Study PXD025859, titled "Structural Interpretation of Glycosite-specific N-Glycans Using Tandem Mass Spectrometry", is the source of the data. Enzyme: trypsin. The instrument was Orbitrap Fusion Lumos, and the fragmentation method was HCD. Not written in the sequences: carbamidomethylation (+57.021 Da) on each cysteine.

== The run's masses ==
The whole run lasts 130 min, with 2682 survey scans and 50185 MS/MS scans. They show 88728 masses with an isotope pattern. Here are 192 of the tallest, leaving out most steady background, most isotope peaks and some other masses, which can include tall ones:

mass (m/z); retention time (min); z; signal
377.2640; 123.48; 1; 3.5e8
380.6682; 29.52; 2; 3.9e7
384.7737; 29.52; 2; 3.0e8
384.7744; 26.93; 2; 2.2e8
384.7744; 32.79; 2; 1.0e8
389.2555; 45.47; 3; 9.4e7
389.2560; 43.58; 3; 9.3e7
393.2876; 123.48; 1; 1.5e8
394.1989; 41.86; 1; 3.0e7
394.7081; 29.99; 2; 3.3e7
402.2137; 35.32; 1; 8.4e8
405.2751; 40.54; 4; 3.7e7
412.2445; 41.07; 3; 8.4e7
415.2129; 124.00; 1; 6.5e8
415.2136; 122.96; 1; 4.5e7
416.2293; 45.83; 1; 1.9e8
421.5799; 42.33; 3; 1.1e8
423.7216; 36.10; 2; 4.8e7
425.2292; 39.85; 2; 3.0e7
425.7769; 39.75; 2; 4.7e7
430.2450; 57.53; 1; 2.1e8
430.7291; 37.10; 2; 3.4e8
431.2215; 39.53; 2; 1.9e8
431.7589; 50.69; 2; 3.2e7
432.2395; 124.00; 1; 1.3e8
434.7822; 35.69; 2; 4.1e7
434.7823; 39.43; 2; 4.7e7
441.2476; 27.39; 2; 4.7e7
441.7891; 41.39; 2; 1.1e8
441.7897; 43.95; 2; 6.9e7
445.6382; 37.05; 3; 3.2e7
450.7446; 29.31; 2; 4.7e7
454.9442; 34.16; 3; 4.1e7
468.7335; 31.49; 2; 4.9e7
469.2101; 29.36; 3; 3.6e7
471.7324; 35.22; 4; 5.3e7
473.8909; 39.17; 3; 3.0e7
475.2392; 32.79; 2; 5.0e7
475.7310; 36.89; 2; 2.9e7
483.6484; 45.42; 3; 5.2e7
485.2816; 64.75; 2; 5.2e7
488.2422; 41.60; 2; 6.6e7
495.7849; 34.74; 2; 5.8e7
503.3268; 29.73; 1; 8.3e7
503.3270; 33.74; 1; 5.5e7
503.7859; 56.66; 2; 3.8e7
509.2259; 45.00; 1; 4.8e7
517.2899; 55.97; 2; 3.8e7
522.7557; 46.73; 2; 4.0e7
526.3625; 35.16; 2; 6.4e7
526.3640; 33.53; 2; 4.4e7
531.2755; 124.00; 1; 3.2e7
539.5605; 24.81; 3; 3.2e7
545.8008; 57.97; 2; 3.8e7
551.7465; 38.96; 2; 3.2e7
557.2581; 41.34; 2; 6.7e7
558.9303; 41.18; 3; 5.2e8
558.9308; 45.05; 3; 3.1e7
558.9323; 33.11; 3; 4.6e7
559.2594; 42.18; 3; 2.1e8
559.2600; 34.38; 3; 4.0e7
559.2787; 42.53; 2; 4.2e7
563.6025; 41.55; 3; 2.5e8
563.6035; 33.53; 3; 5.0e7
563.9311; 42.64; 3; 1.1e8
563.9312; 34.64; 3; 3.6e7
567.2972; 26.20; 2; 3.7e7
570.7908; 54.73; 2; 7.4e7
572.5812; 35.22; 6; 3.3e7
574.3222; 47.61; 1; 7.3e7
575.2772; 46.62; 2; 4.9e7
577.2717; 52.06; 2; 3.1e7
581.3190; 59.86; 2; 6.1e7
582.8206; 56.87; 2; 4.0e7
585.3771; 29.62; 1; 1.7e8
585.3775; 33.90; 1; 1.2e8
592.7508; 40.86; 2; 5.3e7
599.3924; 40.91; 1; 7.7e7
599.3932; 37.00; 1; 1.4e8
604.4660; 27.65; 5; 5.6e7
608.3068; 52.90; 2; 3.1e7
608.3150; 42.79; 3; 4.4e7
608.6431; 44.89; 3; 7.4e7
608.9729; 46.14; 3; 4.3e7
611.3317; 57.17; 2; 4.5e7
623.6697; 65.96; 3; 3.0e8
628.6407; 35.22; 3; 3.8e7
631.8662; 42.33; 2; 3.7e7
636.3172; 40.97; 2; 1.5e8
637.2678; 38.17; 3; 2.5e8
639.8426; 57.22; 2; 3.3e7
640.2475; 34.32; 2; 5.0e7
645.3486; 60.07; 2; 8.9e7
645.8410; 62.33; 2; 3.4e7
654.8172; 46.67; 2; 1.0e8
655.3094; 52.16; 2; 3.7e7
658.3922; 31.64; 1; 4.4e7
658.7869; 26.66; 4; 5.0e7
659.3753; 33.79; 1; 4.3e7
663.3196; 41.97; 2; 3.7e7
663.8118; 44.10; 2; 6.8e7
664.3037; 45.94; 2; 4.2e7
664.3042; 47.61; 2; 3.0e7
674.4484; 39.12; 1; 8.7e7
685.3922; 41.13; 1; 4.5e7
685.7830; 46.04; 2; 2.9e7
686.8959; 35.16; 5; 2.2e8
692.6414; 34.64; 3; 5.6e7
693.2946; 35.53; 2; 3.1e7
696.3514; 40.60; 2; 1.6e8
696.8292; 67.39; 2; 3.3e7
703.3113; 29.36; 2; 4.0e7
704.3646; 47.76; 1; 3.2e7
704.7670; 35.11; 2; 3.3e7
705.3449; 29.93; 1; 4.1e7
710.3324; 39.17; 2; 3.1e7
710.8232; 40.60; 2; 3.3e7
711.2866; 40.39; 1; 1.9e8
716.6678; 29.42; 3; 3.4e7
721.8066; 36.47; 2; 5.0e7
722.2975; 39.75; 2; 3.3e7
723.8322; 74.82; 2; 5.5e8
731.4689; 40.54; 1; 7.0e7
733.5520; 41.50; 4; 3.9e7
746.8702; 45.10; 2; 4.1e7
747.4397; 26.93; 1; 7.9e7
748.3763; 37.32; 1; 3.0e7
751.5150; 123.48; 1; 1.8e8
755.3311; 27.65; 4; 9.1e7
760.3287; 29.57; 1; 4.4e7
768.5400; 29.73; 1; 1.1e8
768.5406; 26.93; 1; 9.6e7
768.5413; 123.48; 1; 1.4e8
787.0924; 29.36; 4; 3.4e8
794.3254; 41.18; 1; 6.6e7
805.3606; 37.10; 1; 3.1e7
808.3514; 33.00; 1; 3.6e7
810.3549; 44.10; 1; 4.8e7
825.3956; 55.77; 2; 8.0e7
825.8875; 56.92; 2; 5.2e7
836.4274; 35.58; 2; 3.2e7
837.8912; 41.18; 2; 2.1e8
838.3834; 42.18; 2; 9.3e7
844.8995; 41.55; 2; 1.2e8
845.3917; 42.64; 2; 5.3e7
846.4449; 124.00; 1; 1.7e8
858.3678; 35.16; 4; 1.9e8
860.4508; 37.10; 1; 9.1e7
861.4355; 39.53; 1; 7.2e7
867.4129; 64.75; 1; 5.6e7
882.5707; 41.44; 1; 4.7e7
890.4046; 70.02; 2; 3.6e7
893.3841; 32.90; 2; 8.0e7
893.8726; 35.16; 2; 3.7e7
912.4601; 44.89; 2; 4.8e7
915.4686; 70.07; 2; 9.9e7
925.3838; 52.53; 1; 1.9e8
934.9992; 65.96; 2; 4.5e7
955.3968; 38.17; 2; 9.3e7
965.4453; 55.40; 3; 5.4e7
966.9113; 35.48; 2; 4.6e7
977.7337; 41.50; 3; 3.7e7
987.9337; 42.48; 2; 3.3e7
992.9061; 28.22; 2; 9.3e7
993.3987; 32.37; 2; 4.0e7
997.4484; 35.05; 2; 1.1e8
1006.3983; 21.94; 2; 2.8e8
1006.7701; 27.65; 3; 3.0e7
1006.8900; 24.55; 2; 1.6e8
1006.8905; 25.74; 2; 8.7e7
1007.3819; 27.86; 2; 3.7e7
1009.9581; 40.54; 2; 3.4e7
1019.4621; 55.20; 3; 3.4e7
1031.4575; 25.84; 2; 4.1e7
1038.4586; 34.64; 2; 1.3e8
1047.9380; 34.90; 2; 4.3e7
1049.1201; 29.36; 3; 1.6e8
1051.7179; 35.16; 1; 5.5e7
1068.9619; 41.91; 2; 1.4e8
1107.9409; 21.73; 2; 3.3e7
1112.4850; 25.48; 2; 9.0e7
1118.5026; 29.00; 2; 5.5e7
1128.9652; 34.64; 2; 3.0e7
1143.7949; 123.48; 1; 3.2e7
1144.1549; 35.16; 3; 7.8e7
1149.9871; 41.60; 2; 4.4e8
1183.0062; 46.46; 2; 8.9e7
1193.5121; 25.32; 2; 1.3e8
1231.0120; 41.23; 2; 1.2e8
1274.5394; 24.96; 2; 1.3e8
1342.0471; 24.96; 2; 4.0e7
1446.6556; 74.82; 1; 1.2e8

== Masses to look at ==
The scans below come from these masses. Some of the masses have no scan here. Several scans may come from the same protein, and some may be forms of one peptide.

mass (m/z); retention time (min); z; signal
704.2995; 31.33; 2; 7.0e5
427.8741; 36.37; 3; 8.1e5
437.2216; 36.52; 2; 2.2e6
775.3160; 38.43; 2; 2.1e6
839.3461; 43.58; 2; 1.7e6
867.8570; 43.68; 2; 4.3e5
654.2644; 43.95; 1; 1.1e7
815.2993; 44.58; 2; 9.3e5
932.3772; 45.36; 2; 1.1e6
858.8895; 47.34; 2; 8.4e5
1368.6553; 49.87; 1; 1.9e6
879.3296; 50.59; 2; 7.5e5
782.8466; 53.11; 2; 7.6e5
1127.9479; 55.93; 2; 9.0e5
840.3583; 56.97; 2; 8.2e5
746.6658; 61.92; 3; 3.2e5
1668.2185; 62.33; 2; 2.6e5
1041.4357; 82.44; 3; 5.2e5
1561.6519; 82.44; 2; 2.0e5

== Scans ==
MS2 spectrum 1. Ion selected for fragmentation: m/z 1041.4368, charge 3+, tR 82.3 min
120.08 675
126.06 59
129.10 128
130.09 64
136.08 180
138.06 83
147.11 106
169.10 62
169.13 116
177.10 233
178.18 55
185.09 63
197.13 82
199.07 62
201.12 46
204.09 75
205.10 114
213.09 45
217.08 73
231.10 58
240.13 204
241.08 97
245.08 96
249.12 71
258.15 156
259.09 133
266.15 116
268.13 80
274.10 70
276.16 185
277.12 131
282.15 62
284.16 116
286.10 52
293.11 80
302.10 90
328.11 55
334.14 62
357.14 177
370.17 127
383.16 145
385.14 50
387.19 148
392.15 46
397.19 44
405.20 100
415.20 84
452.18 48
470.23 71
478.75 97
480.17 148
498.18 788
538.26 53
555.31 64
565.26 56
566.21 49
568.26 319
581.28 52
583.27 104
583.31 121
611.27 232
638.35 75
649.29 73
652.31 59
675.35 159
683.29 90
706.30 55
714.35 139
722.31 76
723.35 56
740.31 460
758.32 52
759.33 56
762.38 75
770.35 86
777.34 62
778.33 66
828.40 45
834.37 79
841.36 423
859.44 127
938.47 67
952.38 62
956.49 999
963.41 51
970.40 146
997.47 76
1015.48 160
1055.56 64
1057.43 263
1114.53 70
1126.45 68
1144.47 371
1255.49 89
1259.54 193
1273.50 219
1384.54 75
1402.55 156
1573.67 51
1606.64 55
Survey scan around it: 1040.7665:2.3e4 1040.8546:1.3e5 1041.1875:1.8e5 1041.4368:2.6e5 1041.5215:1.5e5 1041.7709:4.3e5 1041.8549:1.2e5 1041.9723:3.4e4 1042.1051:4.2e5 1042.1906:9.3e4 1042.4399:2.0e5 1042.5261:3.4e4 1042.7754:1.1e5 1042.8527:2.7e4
Peak labels:
b5 498.18
Imm-F 120.08
b7 740.31
y7 841.36
y10 1144.47
y4 568.26
y9 1057.43
internal GF-CO 177.10
b6 611.27
y11 1273.50
a3 240.13
b11 1259.54
y2 276.16
Imm-Y 136.08
b9 1015.48
y12 1402.55
y2-H2O 258.15
y3-H2O 387.19
b5-H2O 480.17
y8 970.40
b4 383.16
internal EE 259.09
internal FE 277.12
y1-H2O 129.10
internal GF 205.10
y1 147.11
a6 583.27
y3 405.20
internal EE-H2O 241.08
internal ED 245.08
internal DEG 302.10
y5 683.29
y11-H2O 1255.49
internal YE 293.11
b3 268.13
b7-H2O 722.31
b9-H2O 997.47
y12-H2O 1384.54
internal ES 217.08
internal FE-CO 249.12
internal TGD 274.10
y10-H2O 1126.45
b15-H2O²⁺ 778.33
y1-NH3 130.09
internal ES-H2O 199.07
internal GFE 334.14
internal ET 231.10
y14 1606.64
b15 1573.67
internal FED 392.15
internal ET-H2O 213.09
Assignment: [-17.0265]-QGVDDIEKFEDEGAGFEESSETGDYEEK
Probability: 99%

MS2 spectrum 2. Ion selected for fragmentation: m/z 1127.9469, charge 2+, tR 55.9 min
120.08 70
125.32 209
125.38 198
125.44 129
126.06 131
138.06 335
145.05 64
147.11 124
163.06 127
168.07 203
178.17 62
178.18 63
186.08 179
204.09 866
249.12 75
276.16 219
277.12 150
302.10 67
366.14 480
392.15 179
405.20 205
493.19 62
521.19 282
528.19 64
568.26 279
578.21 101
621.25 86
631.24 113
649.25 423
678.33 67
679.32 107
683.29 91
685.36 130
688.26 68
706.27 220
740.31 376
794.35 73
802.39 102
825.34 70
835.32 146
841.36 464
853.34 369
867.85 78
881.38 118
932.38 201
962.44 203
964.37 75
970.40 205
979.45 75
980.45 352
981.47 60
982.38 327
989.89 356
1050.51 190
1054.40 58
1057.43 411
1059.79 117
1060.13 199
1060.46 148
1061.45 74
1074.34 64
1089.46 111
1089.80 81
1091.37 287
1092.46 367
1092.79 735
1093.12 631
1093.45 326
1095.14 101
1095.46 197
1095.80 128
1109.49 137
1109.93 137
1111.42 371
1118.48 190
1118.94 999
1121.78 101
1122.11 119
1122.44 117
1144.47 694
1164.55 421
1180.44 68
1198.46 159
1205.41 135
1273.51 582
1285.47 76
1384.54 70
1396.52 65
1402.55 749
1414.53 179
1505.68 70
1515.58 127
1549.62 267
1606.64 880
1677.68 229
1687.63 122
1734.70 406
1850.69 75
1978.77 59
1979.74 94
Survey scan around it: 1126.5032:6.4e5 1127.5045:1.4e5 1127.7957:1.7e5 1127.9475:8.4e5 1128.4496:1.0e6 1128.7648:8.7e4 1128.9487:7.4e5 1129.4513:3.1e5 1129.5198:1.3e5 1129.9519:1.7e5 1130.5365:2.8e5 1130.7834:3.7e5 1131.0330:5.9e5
Compared with scan 1, the neutral mass is about 867.41 Da lighter. Recurring here: scan 1's y5, y7, y8, y9, y10, y11, y12 and y14. Shifted by that mass: that scan's b11 to 392.15 (b3 here), b15 to 706.27 (b7 here).
Peak labels:
p-H2O²⁺ 1118.94
y14 1606.64
y12 1402.55
y10 1144.47
y11 1273.51
y7 841.36
b6 649.25
y9 1057.43
y16 1734.70
y6 740.31
b10 1111.42
b8 853.34
y18²⁺ 989.89
b9 982.38
b4 521.19
y4 568.26
y13 1549.62
y15 1677.68
b7 706.27
y2 276.16
y8 970.40
y3 405.20
y17²⁺ 932.38
b3 392.15
b13 1414.53
b11 1198.46
b2 277.12
b8-H2O 835.32
b14 1515.58
y1 147.11
b16 1687.63
b6-H2O 631.24
b5 578.21
b18 1979.74
y5 683.29
a6 621.25
y16²⁺ 867.85
b17 1850.69
a2 249.12
b9-H2O 964.37
a8 825.34
y12-H2O 1384.54
Imm-F 120.08
b7-H2O 688.26
b11-H2O 1180.44
internal DEG 302.10
b13-H2O 1396.52
a4 493.19
y18 1978.77
y19²⁺ 1054.40
Assignment: FEDEGAGFEESSETGDYEEK
Probability: 99%

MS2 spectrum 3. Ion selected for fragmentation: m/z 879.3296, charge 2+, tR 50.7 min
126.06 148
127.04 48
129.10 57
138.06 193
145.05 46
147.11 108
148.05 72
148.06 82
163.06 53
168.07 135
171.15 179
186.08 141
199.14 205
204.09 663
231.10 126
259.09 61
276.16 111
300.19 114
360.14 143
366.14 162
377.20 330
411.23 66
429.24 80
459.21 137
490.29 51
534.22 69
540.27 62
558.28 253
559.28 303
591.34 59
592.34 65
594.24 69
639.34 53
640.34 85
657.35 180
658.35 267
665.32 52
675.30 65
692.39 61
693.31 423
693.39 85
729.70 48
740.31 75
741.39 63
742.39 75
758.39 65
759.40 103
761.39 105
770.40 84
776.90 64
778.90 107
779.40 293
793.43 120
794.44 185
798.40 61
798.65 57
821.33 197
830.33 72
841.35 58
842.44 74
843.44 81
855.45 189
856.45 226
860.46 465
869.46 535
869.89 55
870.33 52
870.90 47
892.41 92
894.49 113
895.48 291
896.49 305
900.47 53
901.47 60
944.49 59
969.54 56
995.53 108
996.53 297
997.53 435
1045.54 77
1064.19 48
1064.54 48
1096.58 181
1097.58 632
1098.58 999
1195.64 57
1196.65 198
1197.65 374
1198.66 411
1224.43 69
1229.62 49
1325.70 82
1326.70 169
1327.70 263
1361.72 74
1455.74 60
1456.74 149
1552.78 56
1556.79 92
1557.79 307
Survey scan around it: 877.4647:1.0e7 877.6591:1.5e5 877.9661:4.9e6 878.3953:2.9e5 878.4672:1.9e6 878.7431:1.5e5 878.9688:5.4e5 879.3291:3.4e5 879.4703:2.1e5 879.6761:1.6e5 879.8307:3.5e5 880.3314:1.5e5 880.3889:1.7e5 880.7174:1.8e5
Peak labels:
y2 276.16
y1 147.11
y6 740.31
b5 534.22
y10 1224.43
y7 841.35
y1-H2O 129.10
p-H2O²⁺ 870.33
Assignment: AGFEES[+79.9663]SETGDYEEK
Probability: 30%
Alternatives: AGFEESS[+79.9663]ETGDYEEK (15%); something else (55%)
Localization is not certain.

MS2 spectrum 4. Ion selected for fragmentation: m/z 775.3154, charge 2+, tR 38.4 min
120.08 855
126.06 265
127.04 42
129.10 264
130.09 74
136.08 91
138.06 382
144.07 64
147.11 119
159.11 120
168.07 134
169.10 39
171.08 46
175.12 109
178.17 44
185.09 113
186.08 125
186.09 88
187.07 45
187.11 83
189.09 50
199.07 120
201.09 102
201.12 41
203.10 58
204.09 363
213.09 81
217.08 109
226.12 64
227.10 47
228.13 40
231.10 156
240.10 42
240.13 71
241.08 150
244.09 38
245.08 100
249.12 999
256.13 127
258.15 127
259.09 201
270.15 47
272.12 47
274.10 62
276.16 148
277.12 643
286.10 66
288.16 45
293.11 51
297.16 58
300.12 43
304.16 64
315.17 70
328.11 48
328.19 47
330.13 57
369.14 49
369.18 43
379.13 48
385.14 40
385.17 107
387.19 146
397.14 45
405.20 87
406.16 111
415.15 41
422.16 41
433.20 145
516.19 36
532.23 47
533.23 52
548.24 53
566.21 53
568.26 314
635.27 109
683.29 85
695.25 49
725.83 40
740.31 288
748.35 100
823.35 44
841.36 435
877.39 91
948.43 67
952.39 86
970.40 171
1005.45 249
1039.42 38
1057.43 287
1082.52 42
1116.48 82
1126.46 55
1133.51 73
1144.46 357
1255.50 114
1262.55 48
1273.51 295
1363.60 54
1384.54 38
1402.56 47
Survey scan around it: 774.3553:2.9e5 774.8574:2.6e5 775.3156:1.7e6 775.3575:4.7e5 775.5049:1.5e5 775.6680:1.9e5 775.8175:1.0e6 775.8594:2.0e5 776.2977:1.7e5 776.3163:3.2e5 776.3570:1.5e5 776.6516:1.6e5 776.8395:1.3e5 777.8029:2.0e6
Against scan 2, the neutral mass is about 705.26 Da lighter. Recurring here: that scan's y5, y6, y7, y8, y9, y10, y11 and y12. Moved by the same mass: that scan's b10 to 406.16 (b3 here).
Peak labels:
a2 249.12
Imm-F 120.08
b2 277.12
y7 841.36
y10 1144.46
y4 568.26
y11 1273.51
y6 740.31
y9 1057.43
y1-H2O 129.10
internal EE 259.09
y8 970.40
internal ET 231.10
internal EE-H2O 241.08
y2 276.16
y3-H2O 387.19
y2-H2O 258.15
internal ES-H2O 199.07
y1 147.11
y11-H2O 1255.50
b3 406.16
internal ES 217.08
Imm-Y 136.08
y3 405.20
y8-H2O 952.39
y5 683.29
internal ET-H2O 213.09
y1-NH3 130.09
internal TGD 274.10
internal ET-CO 203.10
y10-H2O 1126.46
internal YE 293.11
internal ES-CO 189.09
y12 1402.56
y7-H2O 823.35
internal YEE 422.16
y12-H2O 1384.54
y9-H2O 1039.42
Assignment: FEESSETGDYEEK
Probability: 99%

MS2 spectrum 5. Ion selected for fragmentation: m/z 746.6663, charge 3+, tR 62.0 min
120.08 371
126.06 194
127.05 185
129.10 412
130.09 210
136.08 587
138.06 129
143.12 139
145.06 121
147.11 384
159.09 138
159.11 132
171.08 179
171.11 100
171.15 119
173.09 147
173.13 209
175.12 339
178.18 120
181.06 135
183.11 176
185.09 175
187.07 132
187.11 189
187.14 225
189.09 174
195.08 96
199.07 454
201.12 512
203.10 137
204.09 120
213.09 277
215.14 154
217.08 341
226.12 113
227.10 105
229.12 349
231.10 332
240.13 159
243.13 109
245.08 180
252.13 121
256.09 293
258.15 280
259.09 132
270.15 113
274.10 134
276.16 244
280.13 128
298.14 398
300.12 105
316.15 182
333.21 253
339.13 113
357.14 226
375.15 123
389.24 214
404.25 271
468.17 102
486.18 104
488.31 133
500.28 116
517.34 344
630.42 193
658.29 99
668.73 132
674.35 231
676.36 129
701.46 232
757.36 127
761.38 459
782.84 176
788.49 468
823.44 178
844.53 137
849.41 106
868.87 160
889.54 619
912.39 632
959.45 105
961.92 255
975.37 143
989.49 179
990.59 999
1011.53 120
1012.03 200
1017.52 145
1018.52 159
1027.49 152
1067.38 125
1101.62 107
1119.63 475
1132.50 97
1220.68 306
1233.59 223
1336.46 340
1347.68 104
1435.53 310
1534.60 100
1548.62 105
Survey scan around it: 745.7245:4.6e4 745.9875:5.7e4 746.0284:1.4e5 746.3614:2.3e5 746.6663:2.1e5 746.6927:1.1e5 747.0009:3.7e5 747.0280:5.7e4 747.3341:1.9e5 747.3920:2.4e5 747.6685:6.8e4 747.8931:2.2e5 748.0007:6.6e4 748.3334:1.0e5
Peak labels:
y16²⁺ 912.39
b2-H2O 199.07
y1-H2O 129.10
b3-H2O 298.14
y1 147.11
b2 217.08
y2-H2O 258.15
y17²⁺ 961.92
y2 276.16
y3 389.24
y1-NH3 130.09
b3 316.15
y13²⁺ 782.84
a2 189.09
y15²⁺ 868.87
y4 488.31
y7 849.41
Assignment: ESVVSGDDRAEEDMDDVLEK
Probability: 99%

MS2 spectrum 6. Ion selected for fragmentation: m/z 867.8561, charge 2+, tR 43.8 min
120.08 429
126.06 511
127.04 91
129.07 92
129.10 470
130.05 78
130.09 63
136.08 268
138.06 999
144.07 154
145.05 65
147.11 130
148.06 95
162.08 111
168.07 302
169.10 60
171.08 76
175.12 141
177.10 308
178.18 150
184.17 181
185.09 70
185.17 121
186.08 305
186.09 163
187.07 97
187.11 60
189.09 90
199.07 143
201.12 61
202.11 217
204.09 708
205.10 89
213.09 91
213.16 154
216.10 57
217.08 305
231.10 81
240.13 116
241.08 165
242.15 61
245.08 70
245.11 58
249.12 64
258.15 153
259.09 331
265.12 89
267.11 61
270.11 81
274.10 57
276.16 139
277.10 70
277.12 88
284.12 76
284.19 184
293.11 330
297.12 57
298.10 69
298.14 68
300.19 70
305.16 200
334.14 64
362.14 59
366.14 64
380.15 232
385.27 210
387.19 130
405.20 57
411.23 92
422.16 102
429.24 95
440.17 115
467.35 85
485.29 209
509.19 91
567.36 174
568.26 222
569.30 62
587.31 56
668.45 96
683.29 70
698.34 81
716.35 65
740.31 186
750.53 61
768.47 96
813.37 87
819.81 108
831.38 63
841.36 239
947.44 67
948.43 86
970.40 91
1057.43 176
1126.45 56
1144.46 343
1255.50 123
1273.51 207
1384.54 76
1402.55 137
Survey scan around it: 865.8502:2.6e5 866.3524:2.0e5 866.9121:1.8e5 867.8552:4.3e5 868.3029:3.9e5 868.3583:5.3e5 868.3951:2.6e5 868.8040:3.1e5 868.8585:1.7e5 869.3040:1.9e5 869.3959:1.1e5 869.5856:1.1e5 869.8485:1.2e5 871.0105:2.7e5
Against scan 4, the neutral mass is about 185.08 Da heavier. The peaks in common include that scan's y5, y6, y7, y8, y9, y10, y11 and y12.
Peak labels:
y1-H2O 129.10
Imm-F 120.08
y10 1144.46
Imm-Y 136.08
y7 841.36
y4 568.26
y11 1273.51
y6 740.31
y9 1057.43
b3 186.09
y2-H2O 258.15
y2 276.16
y12 1402.55
y1 147.11
y3-H2O 387.19
y11-H2O 1255.50
internal YEE 422.16
b2 129.07
y8 970.40
y12-H2O 1384.54
y5 683.29
internal GFE 334.14
y1-NH3 130.09
y3 405.20
internal TGD 274.10
y10-H2O 1126.45
Assignment: GAGFEESSETGDYEEK
Probability: 99%

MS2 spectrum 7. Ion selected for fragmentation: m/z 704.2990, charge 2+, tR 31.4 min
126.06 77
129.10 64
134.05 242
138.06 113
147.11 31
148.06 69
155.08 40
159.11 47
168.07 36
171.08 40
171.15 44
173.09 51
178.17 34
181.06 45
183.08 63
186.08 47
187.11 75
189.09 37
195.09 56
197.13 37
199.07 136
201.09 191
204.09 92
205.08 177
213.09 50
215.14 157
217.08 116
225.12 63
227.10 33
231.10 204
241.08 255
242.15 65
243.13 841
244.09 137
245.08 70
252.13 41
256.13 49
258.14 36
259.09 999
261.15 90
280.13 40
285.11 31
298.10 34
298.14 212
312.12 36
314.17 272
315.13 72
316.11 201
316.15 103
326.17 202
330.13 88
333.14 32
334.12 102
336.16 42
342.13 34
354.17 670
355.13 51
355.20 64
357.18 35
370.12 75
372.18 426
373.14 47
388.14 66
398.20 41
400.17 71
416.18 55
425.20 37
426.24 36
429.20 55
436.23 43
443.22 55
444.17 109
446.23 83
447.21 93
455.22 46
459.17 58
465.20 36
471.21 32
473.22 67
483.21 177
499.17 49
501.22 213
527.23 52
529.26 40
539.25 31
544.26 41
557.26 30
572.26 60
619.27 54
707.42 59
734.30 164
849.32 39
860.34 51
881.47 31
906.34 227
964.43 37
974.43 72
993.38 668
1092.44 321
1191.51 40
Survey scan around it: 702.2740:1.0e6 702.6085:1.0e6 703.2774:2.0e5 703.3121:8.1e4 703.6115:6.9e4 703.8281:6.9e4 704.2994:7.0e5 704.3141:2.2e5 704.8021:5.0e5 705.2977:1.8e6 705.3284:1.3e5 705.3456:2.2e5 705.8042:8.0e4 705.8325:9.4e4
Peak labels:
y9 993.38
y10 1092.44
y1 134.05
y8 906.34
b3-H2O 298.14
y6 734.30
b2-H2O 199.07
b2 217.08
b3 316.15
internal AEE 330.13
y2-H2O 245.08
y5 619.27
y11 1191.51
y7 849.32
a2 189.09
internal AEE-H2O 312.12
Assignment: ESVVSGDDRAEED
Probability: 98%

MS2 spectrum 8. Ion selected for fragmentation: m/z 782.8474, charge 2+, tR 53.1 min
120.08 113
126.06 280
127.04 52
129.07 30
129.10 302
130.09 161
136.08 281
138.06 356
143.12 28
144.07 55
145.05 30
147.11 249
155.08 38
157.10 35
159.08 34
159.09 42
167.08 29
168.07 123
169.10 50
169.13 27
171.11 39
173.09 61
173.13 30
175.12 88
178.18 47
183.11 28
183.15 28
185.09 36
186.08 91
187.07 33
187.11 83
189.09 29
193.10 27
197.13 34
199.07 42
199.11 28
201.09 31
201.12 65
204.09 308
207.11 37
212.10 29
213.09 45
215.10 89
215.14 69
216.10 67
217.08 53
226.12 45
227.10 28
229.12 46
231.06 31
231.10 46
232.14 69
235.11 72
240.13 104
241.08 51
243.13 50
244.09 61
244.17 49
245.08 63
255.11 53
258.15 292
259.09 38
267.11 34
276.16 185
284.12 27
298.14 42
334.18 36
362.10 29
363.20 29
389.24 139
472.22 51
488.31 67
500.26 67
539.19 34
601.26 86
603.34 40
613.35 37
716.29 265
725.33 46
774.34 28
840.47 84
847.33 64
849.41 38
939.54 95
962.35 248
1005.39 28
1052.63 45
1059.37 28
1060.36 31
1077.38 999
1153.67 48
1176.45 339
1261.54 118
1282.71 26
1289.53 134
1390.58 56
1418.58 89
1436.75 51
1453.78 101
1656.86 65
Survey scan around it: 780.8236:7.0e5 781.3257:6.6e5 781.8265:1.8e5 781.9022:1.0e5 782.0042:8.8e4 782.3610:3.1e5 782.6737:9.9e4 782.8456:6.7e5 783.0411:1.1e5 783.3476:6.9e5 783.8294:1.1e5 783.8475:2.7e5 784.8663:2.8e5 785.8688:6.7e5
Compared with scan 5, the neutral mass is about 673.30 Da lighter. The peaks in common include that scan's y1, y2, y3, y4 and y7.
Peak labels:
b9 1077.38
b10 1176.45
y1-H2O 129.10
y2-H2O 258.15
b6 716.29
y1 147.11
b8 962.35
y2 276.16
y1-NH3 130.09
y3 389.24
b11 1289.53
a11 1261.54
b12 1418.58
internal DV 215.10
b5 601.26
internal DV-CO 187.11
internal LE-CO 215.14
y4 488.31
b7 847.33
internal ED 245.08
internal AE-CO 173.09
a12 1390.58
internal ED-CO 217.08
b2-NH3 255.11
internal EE-H2O 241.08
b4 472.22
internal LE 243.13
internal EE-CO 231.10
y12²⁺ 725.33
y5 603.34
y7 849.41
internal EE 259.09
b9²⁺ 539.19
internal AE 201.09
internal DD 231.06
b9-NH3 1060.36
internal DMD 362.10
b9-H2O 1059.37
p-NH3²⁺ 774.34
Assignment: DRAEEDMDDVLEK
Probability: 99%

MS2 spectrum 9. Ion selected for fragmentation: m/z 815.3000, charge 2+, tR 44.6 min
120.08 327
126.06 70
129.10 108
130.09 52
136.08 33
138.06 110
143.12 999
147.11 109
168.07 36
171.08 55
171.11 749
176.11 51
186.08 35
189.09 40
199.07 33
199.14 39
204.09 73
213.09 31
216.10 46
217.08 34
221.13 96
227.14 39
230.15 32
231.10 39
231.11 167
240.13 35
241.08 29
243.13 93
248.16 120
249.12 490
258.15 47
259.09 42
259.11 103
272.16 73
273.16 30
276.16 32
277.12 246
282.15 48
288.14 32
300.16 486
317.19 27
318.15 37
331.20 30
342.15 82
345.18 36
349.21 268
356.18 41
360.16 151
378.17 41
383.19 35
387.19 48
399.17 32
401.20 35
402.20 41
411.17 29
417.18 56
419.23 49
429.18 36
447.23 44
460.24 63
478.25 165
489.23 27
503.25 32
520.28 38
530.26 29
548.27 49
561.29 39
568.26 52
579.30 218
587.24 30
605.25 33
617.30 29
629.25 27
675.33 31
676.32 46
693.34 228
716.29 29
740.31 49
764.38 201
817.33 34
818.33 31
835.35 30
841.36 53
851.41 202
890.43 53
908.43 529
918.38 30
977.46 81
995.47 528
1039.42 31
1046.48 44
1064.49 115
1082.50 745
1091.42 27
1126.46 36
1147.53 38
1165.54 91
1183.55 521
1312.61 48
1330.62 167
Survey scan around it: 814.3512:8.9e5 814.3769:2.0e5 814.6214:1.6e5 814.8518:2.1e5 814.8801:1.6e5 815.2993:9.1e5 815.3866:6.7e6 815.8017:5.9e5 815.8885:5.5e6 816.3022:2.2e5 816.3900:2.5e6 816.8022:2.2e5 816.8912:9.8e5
Peak labels:
a2 249.12
Imm-F 120.08
b2 277.12
y1 147.11
y1-H2O 129.10
b2-H2O 259.11
y7 841.36
y1-NH3 130.09
y4 568.26
y6 740.31
y3-H2O 387.19
y2-H2O 258.15
a3 378.17
y10-H3PO4 1126.46
Imm-Y 136.08
y2 276.16
y9-H3PO4 1039.42
Assignment: FEESS[+79.9663]ETGDYEEK
Probability: 45%
Alternatives: FEES[+79.9663]SETGDYEEK (45%)
Localization is not certain.

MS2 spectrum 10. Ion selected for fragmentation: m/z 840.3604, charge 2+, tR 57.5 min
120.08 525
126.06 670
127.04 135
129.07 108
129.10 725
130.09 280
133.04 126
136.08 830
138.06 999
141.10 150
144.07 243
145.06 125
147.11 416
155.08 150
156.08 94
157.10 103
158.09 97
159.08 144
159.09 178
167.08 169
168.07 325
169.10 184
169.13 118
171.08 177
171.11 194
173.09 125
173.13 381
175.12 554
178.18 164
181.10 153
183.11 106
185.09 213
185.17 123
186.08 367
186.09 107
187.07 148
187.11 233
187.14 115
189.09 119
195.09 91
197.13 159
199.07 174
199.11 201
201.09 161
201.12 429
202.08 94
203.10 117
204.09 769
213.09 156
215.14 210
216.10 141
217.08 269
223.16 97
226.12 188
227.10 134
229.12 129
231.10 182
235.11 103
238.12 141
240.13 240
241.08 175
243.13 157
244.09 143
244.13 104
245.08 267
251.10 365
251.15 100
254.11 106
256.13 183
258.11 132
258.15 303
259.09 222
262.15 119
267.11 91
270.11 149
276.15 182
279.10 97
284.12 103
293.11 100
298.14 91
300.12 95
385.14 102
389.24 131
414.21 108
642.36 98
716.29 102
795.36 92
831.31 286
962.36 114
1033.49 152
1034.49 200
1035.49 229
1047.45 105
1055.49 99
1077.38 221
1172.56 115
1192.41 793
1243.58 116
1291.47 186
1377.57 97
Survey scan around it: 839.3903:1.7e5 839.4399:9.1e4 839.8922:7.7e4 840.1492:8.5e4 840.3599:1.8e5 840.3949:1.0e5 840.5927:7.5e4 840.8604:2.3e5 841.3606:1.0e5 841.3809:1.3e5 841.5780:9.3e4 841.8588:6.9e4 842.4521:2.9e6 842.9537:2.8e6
Relative to scan 8, this peptide measures about 115.03 Da heavier. Recurring here: that scan's y1, y2 and y3. Shifted by that mass: that scan's b5 to 716.29 (b6 here), b6 to 831.31 (b7 here), b7 to 962.36 (b8 here), b8 to 1077.38 (b9 here), b9 to 1192.41 (b10 here).
Peak labels:
b10 1192.41
y1-H2O 129.10
y1 147.11
y2-H2O 258.15
b7 831.31
y1-NH3 130.09
b9 1077.38
b11 1291.47
y2 276.15
y3 389.24
b8 962.36
b6 716.29
Assignment: DDRAEEDMDDVLEK
Probability: 90%

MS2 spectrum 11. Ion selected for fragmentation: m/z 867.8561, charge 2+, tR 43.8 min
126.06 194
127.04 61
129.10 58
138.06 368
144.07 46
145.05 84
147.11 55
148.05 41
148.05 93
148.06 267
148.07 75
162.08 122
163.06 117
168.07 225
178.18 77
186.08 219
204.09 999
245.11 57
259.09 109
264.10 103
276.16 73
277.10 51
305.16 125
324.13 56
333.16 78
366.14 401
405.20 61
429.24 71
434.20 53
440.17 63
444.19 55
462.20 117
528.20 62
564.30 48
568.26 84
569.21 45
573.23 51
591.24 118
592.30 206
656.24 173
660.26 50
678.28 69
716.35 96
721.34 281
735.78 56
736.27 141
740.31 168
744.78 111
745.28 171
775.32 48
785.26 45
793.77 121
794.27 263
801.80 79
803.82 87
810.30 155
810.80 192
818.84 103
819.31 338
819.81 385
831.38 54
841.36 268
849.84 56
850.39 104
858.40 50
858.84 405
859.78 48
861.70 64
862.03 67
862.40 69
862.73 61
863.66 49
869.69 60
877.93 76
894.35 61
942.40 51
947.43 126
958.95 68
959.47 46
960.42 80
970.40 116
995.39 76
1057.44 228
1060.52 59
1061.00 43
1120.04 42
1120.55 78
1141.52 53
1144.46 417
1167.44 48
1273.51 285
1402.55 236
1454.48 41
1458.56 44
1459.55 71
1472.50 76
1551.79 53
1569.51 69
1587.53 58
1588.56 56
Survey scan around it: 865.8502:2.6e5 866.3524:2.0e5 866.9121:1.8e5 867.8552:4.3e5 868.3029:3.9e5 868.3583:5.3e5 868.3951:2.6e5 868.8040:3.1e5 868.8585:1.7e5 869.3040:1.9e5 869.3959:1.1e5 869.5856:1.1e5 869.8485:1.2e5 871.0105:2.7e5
The same precursor as scan 6 and at about the same time. The peaks in common include that scan's y4, y6, y7, y8, y9, y10, y11 and y12.
Peak labels:
y10 1144.46
p-H2O²⁺ 858.84
y11 1273.51
y7 841.36
y12 1402.55
y9 1057.44
y6 740.31
a4 305.16
b6 591.24
b5 462.20
y8 970.40
y14²⁺ 803.82
y4 568.26
b4 333.16
b10 995.39
y2 276.16
b14 1459.55
b7 678.28
b9 894.35
y3 405.20
y1-H2O 129.10
y1 147.11
b5-H2O 444.19
a5 434.20
b6-H2O 573.23
b7-H2O 660.26
y13²⁺ 775.32
b12 1167.44
Assignment: GAGFEESSETGDYEEK
Probability: 99%

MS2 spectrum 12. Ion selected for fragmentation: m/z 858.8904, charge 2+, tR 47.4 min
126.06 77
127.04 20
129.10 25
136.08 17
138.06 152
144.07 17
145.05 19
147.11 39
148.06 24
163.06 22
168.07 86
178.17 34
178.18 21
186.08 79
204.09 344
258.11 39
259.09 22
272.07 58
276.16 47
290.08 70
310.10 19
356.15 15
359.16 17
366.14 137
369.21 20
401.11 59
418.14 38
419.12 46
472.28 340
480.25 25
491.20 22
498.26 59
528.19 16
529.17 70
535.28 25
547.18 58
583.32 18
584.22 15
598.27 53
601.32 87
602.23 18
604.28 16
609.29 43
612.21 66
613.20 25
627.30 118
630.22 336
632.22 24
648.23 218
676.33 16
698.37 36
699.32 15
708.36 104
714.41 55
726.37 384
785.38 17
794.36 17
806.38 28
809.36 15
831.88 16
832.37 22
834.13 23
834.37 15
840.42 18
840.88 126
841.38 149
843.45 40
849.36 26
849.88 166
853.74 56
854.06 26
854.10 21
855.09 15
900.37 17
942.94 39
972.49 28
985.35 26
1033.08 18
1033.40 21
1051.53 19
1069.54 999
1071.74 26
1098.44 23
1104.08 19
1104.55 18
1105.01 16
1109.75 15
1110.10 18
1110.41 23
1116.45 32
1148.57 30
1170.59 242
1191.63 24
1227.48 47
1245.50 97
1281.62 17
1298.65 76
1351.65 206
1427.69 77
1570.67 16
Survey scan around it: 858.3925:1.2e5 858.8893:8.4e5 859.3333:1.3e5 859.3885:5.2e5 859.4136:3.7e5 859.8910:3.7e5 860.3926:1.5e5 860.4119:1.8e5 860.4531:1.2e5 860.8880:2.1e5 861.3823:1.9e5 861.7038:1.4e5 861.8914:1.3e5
Peak labels:
y9 1069.54
y4 472.28
b5-H2O 630.22
y10 1170.59
b5 648.23
p-H2O²⁺ 849.88
b10 1245.50
y5 601.32
y12 1427.69
y11 1298.65
b4-H2O 529.17
b2 290.08
b3-H2O 401.11
b4 547.18
b2-H2O 272.07
y6 714.41
internal PEELE 598.27
y2 276.16
b10-H2O 1227.48
b3 419.12
y7 843.45
y1 147.11
internal EQ 258.11
internal CEQ 418.14
b9 1116.45
y8 972.49
b8-H2O 985.35
y1-H2O 129.10
y9²⁺ 535.28
b9-H2O 1098.44
internal EE 259.09
y9-H2O 1051.53
y5-H2O 583.32
y13²⁺ 794.36
internal EQT 359.16
y11-NH3 1281.62
b13 1570.67
internal PEE 356.15
Assignment: ECEQTPEELEPVEK
Probability: 99%

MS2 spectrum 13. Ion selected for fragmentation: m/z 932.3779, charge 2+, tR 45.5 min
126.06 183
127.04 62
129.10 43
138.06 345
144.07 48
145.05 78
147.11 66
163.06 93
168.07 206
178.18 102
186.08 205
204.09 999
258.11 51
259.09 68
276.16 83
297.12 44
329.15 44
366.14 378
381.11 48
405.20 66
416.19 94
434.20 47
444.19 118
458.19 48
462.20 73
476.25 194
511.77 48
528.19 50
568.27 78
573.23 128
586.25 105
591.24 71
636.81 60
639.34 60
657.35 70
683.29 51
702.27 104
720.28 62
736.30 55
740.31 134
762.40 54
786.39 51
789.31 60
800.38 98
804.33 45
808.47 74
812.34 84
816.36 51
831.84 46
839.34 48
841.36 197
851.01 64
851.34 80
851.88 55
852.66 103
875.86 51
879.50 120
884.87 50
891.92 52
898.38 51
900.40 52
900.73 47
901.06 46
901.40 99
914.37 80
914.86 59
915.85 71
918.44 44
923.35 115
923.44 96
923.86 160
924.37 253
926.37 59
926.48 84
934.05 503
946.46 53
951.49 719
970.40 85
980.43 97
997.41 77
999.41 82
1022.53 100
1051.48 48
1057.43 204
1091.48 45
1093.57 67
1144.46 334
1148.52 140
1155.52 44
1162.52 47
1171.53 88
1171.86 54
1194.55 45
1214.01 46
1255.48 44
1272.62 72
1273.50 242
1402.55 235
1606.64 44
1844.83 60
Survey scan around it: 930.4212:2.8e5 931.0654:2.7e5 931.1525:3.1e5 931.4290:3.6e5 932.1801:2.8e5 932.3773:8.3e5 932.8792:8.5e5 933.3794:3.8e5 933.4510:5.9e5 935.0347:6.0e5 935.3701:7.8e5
Relative to scan 6, the neutral mass is about 129.04 Da heavier. Shared peaks include that scan's y5, y6, y7, y8, y9, y10, y11 and y12. Moved by the same mass: that scan's b2 to 258.11 (b3 here).
Peak labels:
y10 1144.46
p-NH3²⁺+i 924.37
y11 1273.50
y12 1402.55
y9 1057.43
y7 841.36
p-NH3²⁺ 923.86
y6 740.31
b6-H2O 573.23
b5-H2O 444.19
b7-H2O 702.27
y8 970.40
y2 276.16
y4 568.27
b5 462.20
b6 591.24
y1 147.11
y3 405.20
b7 720.28
b8-H2O 789.31
b3 258.11
y5 683.29
y15²⁺ 839.34
a5 434.20
y14 1606.64
b4-H2O 297.12
y1-H2O 129.10
Assignment: EGAGFEESSETGDYEEK
Probability: 99%

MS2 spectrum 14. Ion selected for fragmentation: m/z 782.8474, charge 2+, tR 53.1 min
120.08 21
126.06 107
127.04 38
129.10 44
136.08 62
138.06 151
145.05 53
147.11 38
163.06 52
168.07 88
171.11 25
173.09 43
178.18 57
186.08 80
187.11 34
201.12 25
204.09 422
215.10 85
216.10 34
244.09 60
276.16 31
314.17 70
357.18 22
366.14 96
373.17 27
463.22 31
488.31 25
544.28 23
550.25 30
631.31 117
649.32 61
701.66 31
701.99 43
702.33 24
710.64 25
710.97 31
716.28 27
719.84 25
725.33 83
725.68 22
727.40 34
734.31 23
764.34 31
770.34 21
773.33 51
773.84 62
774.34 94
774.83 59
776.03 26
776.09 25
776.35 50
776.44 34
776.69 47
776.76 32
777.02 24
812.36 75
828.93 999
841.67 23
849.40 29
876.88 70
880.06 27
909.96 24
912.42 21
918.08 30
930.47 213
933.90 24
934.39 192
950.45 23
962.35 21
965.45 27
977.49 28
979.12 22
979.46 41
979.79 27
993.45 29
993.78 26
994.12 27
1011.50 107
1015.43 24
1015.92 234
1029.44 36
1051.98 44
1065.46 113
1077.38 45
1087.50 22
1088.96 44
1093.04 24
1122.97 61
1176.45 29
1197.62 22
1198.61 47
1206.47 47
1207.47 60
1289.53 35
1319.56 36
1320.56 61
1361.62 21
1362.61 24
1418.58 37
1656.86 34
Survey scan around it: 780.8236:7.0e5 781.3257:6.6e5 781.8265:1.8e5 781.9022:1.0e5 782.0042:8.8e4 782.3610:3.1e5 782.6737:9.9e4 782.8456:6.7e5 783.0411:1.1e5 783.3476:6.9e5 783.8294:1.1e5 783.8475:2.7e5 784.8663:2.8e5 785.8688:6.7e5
Same precursor as scan 8 and at about the same time. Shared peaks include that scan's b10, b11, b12, y1, y2, y4, y7 and y12²⁺.
Peak labels:
p-NH3²⁺ 774.34
y12²⁺ 725.33
p-H2O²⁺ 773.84
b9 1077.38
y1-H2O 129.10
y1 147.11
b12 1418.58
b11 1289.53
y2 276.16
y7 849.40
b10 1176.45
b6 716.28
y4 488.31
b8 962.35
Assignment: DRAEEDMDDVLEK
Probability: 70%
Alternatives: something else (30%)

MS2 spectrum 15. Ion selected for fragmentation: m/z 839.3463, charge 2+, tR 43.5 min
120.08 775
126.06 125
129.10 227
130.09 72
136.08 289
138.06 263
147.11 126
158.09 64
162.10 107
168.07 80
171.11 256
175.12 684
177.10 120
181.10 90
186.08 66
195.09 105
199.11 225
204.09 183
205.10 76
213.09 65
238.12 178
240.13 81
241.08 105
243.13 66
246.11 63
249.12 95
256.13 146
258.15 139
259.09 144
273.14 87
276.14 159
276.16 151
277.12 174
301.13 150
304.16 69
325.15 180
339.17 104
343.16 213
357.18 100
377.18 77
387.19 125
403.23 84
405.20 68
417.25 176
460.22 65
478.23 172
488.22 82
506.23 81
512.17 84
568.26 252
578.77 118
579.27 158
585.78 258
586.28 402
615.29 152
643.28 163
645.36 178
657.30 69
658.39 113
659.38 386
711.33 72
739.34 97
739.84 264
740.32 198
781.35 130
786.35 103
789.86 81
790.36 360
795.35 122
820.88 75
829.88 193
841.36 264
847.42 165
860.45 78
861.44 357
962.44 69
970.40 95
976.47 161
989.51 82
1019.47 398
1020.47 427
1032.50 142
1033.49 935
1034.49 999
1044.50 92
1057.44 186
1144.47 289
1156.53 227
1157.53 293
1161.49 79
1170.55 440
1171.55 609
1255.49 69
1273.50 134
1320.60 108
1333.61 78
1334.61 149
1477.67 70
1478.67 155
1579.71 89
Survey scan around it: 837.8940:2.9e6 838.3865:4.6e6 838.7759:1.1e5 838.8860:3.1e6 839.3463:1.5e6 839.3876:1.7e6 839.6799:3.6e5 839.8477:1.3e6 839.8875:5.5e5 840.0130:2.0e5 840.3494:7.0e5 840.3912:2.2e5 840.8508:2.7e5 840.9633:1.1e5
Compared with scan 6, the neutral mass is about 57.02 Da lighter. Shared peaks include that scan's y2, y3, y4, y6, y7, y8, y9 and y10.
Peak labels:
Imm-F 120.08
y10 1144.47
Imm-Y 136.08
y7 841.36
y4 568.26
y1-H2O 129.10
y6 740.32
y9 1057.44
b3 276.14
y2 276.16
y2-H2O 258.15
y1 147.11
y3-H2O 387.19
y8 970.40
y1-NH3 130.09
y3 405.20
Assignment: AGFEESSETGDYEEK
Probability: 99%

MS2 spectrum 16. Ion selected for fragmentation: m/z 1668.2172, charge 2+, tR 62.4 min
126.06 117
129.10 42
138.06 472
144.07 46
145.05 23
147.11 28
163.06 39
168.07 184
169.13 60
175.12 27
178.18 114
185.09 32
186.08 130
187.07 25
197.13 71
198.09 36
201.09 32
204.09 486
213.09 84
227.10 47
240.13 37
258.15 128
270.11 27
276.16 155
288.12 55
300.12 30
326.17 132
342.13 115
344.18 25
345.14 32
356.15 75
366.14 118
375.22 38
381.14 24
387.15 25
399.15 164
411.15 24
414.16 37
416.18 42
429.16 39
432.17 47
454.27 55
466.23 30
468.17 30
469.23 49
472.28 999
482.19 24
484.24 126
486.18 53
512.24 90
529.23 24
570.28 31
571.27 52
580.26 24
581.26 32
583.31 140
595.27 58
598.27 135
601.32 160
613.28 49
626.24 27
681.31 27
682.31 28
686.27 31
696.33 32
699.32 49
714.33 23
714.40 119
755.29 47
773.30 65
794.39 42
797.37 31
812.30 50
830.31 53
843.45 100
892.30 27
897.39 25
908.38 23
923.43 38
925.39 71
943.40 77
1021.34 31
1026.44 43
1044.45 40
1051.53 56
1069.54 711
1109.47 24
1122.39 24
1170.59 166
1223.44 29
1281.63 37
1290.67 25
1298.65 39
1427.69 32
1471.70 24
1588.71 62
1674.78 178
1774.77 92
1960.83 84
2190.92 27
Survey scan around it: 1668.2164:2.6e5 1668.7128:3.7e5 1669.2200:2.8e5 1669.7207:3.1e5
Against scan 12, the neutral mass is about 1618.65 Da heavier. Shared peaks include scan 12's y1, y2, y4, y5, y6, y7, y9 and y10.
Peak labels:
y4 472.28
y9 1069.54
y10 1170.59
internal PDEG 399.15
y5 601.32
y2 276.16
y5-H2O 583.31
internal PEELE 598.27
internal EPV 326.17
y2-H2O 258.15
y6 714.40
internal PDE 342.13
y7 843.45
y15 1774.77
internal PDEGI 512.24
internal PD 213.09
y17 1960.83
b10 943.40
internal PEE 356.15
internal PV 197.13
b10-H2O 925.39
b8 773.30
y13 1588.71
internal PV-CO 169.13
y9-H2O 1051.53
y4-H2O 454.27
internal SAE 288.12
b9 830.31
b9-H2O 812.30
internal PDEGIT 613.28
internal PEEL 469.23
internal PE 227.10
b5 432.17
b8-H2O 755.29
b11-H2O 1026.44
y1-H2O 129.10
b11 1044.45
internal ESPD 429.16
y3 375.22
y11-H2O 1281.63
b5-H2O 414.16
b3-H2O 198.09
internal SP 185.09
b4 345.14
internal AE 201.09
internal SPD 300.12
y1 147.11
internal SAE-H2O 270.11
y19 2190.92
b7-H2O 626.24
internal EG 187.07
b6 529.23
Assignment: GSAESPDEGITTTEGEGECEQ[+0.9840]TPEELEPVEK
Probability: 70%
Alternatives: something else (30%)

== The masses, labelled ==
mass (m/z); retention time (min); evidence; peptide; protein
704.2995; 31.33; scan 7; ESVVSGDDRAEED; Map1b
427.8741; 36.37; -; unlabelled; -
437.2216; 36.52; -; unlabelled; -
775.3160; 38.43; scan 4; FEESSETGDYEEK; Map1b
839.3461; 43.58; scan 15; AGFEESSETGDYEEK; Map1b
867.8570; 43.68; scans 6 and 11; GAGFEESSETGDYEEK; Map1b
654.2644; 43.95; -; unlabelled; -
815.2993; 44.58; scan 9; FEESS[+79.9663]ETGDYEEK (site uncertain); Map1b
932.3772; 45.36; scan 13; EGAGFEESSETGDYEEK; Map1b
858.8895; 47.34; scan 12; ECEQTPEELEPVEK; Map1b
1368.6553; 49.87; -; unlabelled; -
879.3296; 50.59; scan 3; AGFEES[+79.9663]SETGDYEEK (only a guess); Map1b, if the peptide is right
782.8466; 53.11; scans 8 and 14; DRAEEDMDDVLEK; Map1b
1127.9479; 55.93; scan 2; FEDEGAGFEESSETGDYEEK; Map1b
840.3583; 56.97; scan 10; DDRAEEDMDDVLEK; Map1b
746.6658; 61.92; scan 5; ESVVSGDDRAEEDMDDVLEK; Map1b
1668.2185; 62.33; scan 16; GSAESPDEGITTTEGEGECEQ[+0.9840]TPEELEPVEK (uncertain); Map1b, if the peptide is right
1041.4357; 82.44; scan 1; [-17.0265]-QGVDDIEKFEDEGAGFEESSETGDYEEK; Map1b
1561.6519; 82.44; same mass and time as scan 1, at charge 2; [-17.0265]-QGVDDIEKFEDEGAGFEESSETGDYEEK; Map1b

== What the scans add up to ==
- Scans 1, 2, 4, 5, 6, 7, 8, 9, 10, 11, 12, 13 and 15: 11 peptides of Microtubule-associated protein 1B (Map1b, P14873). These scans cover residues 901-942 and 988-1007 of its 2464 residues. Scans 3, 14 and 16 may belong here too.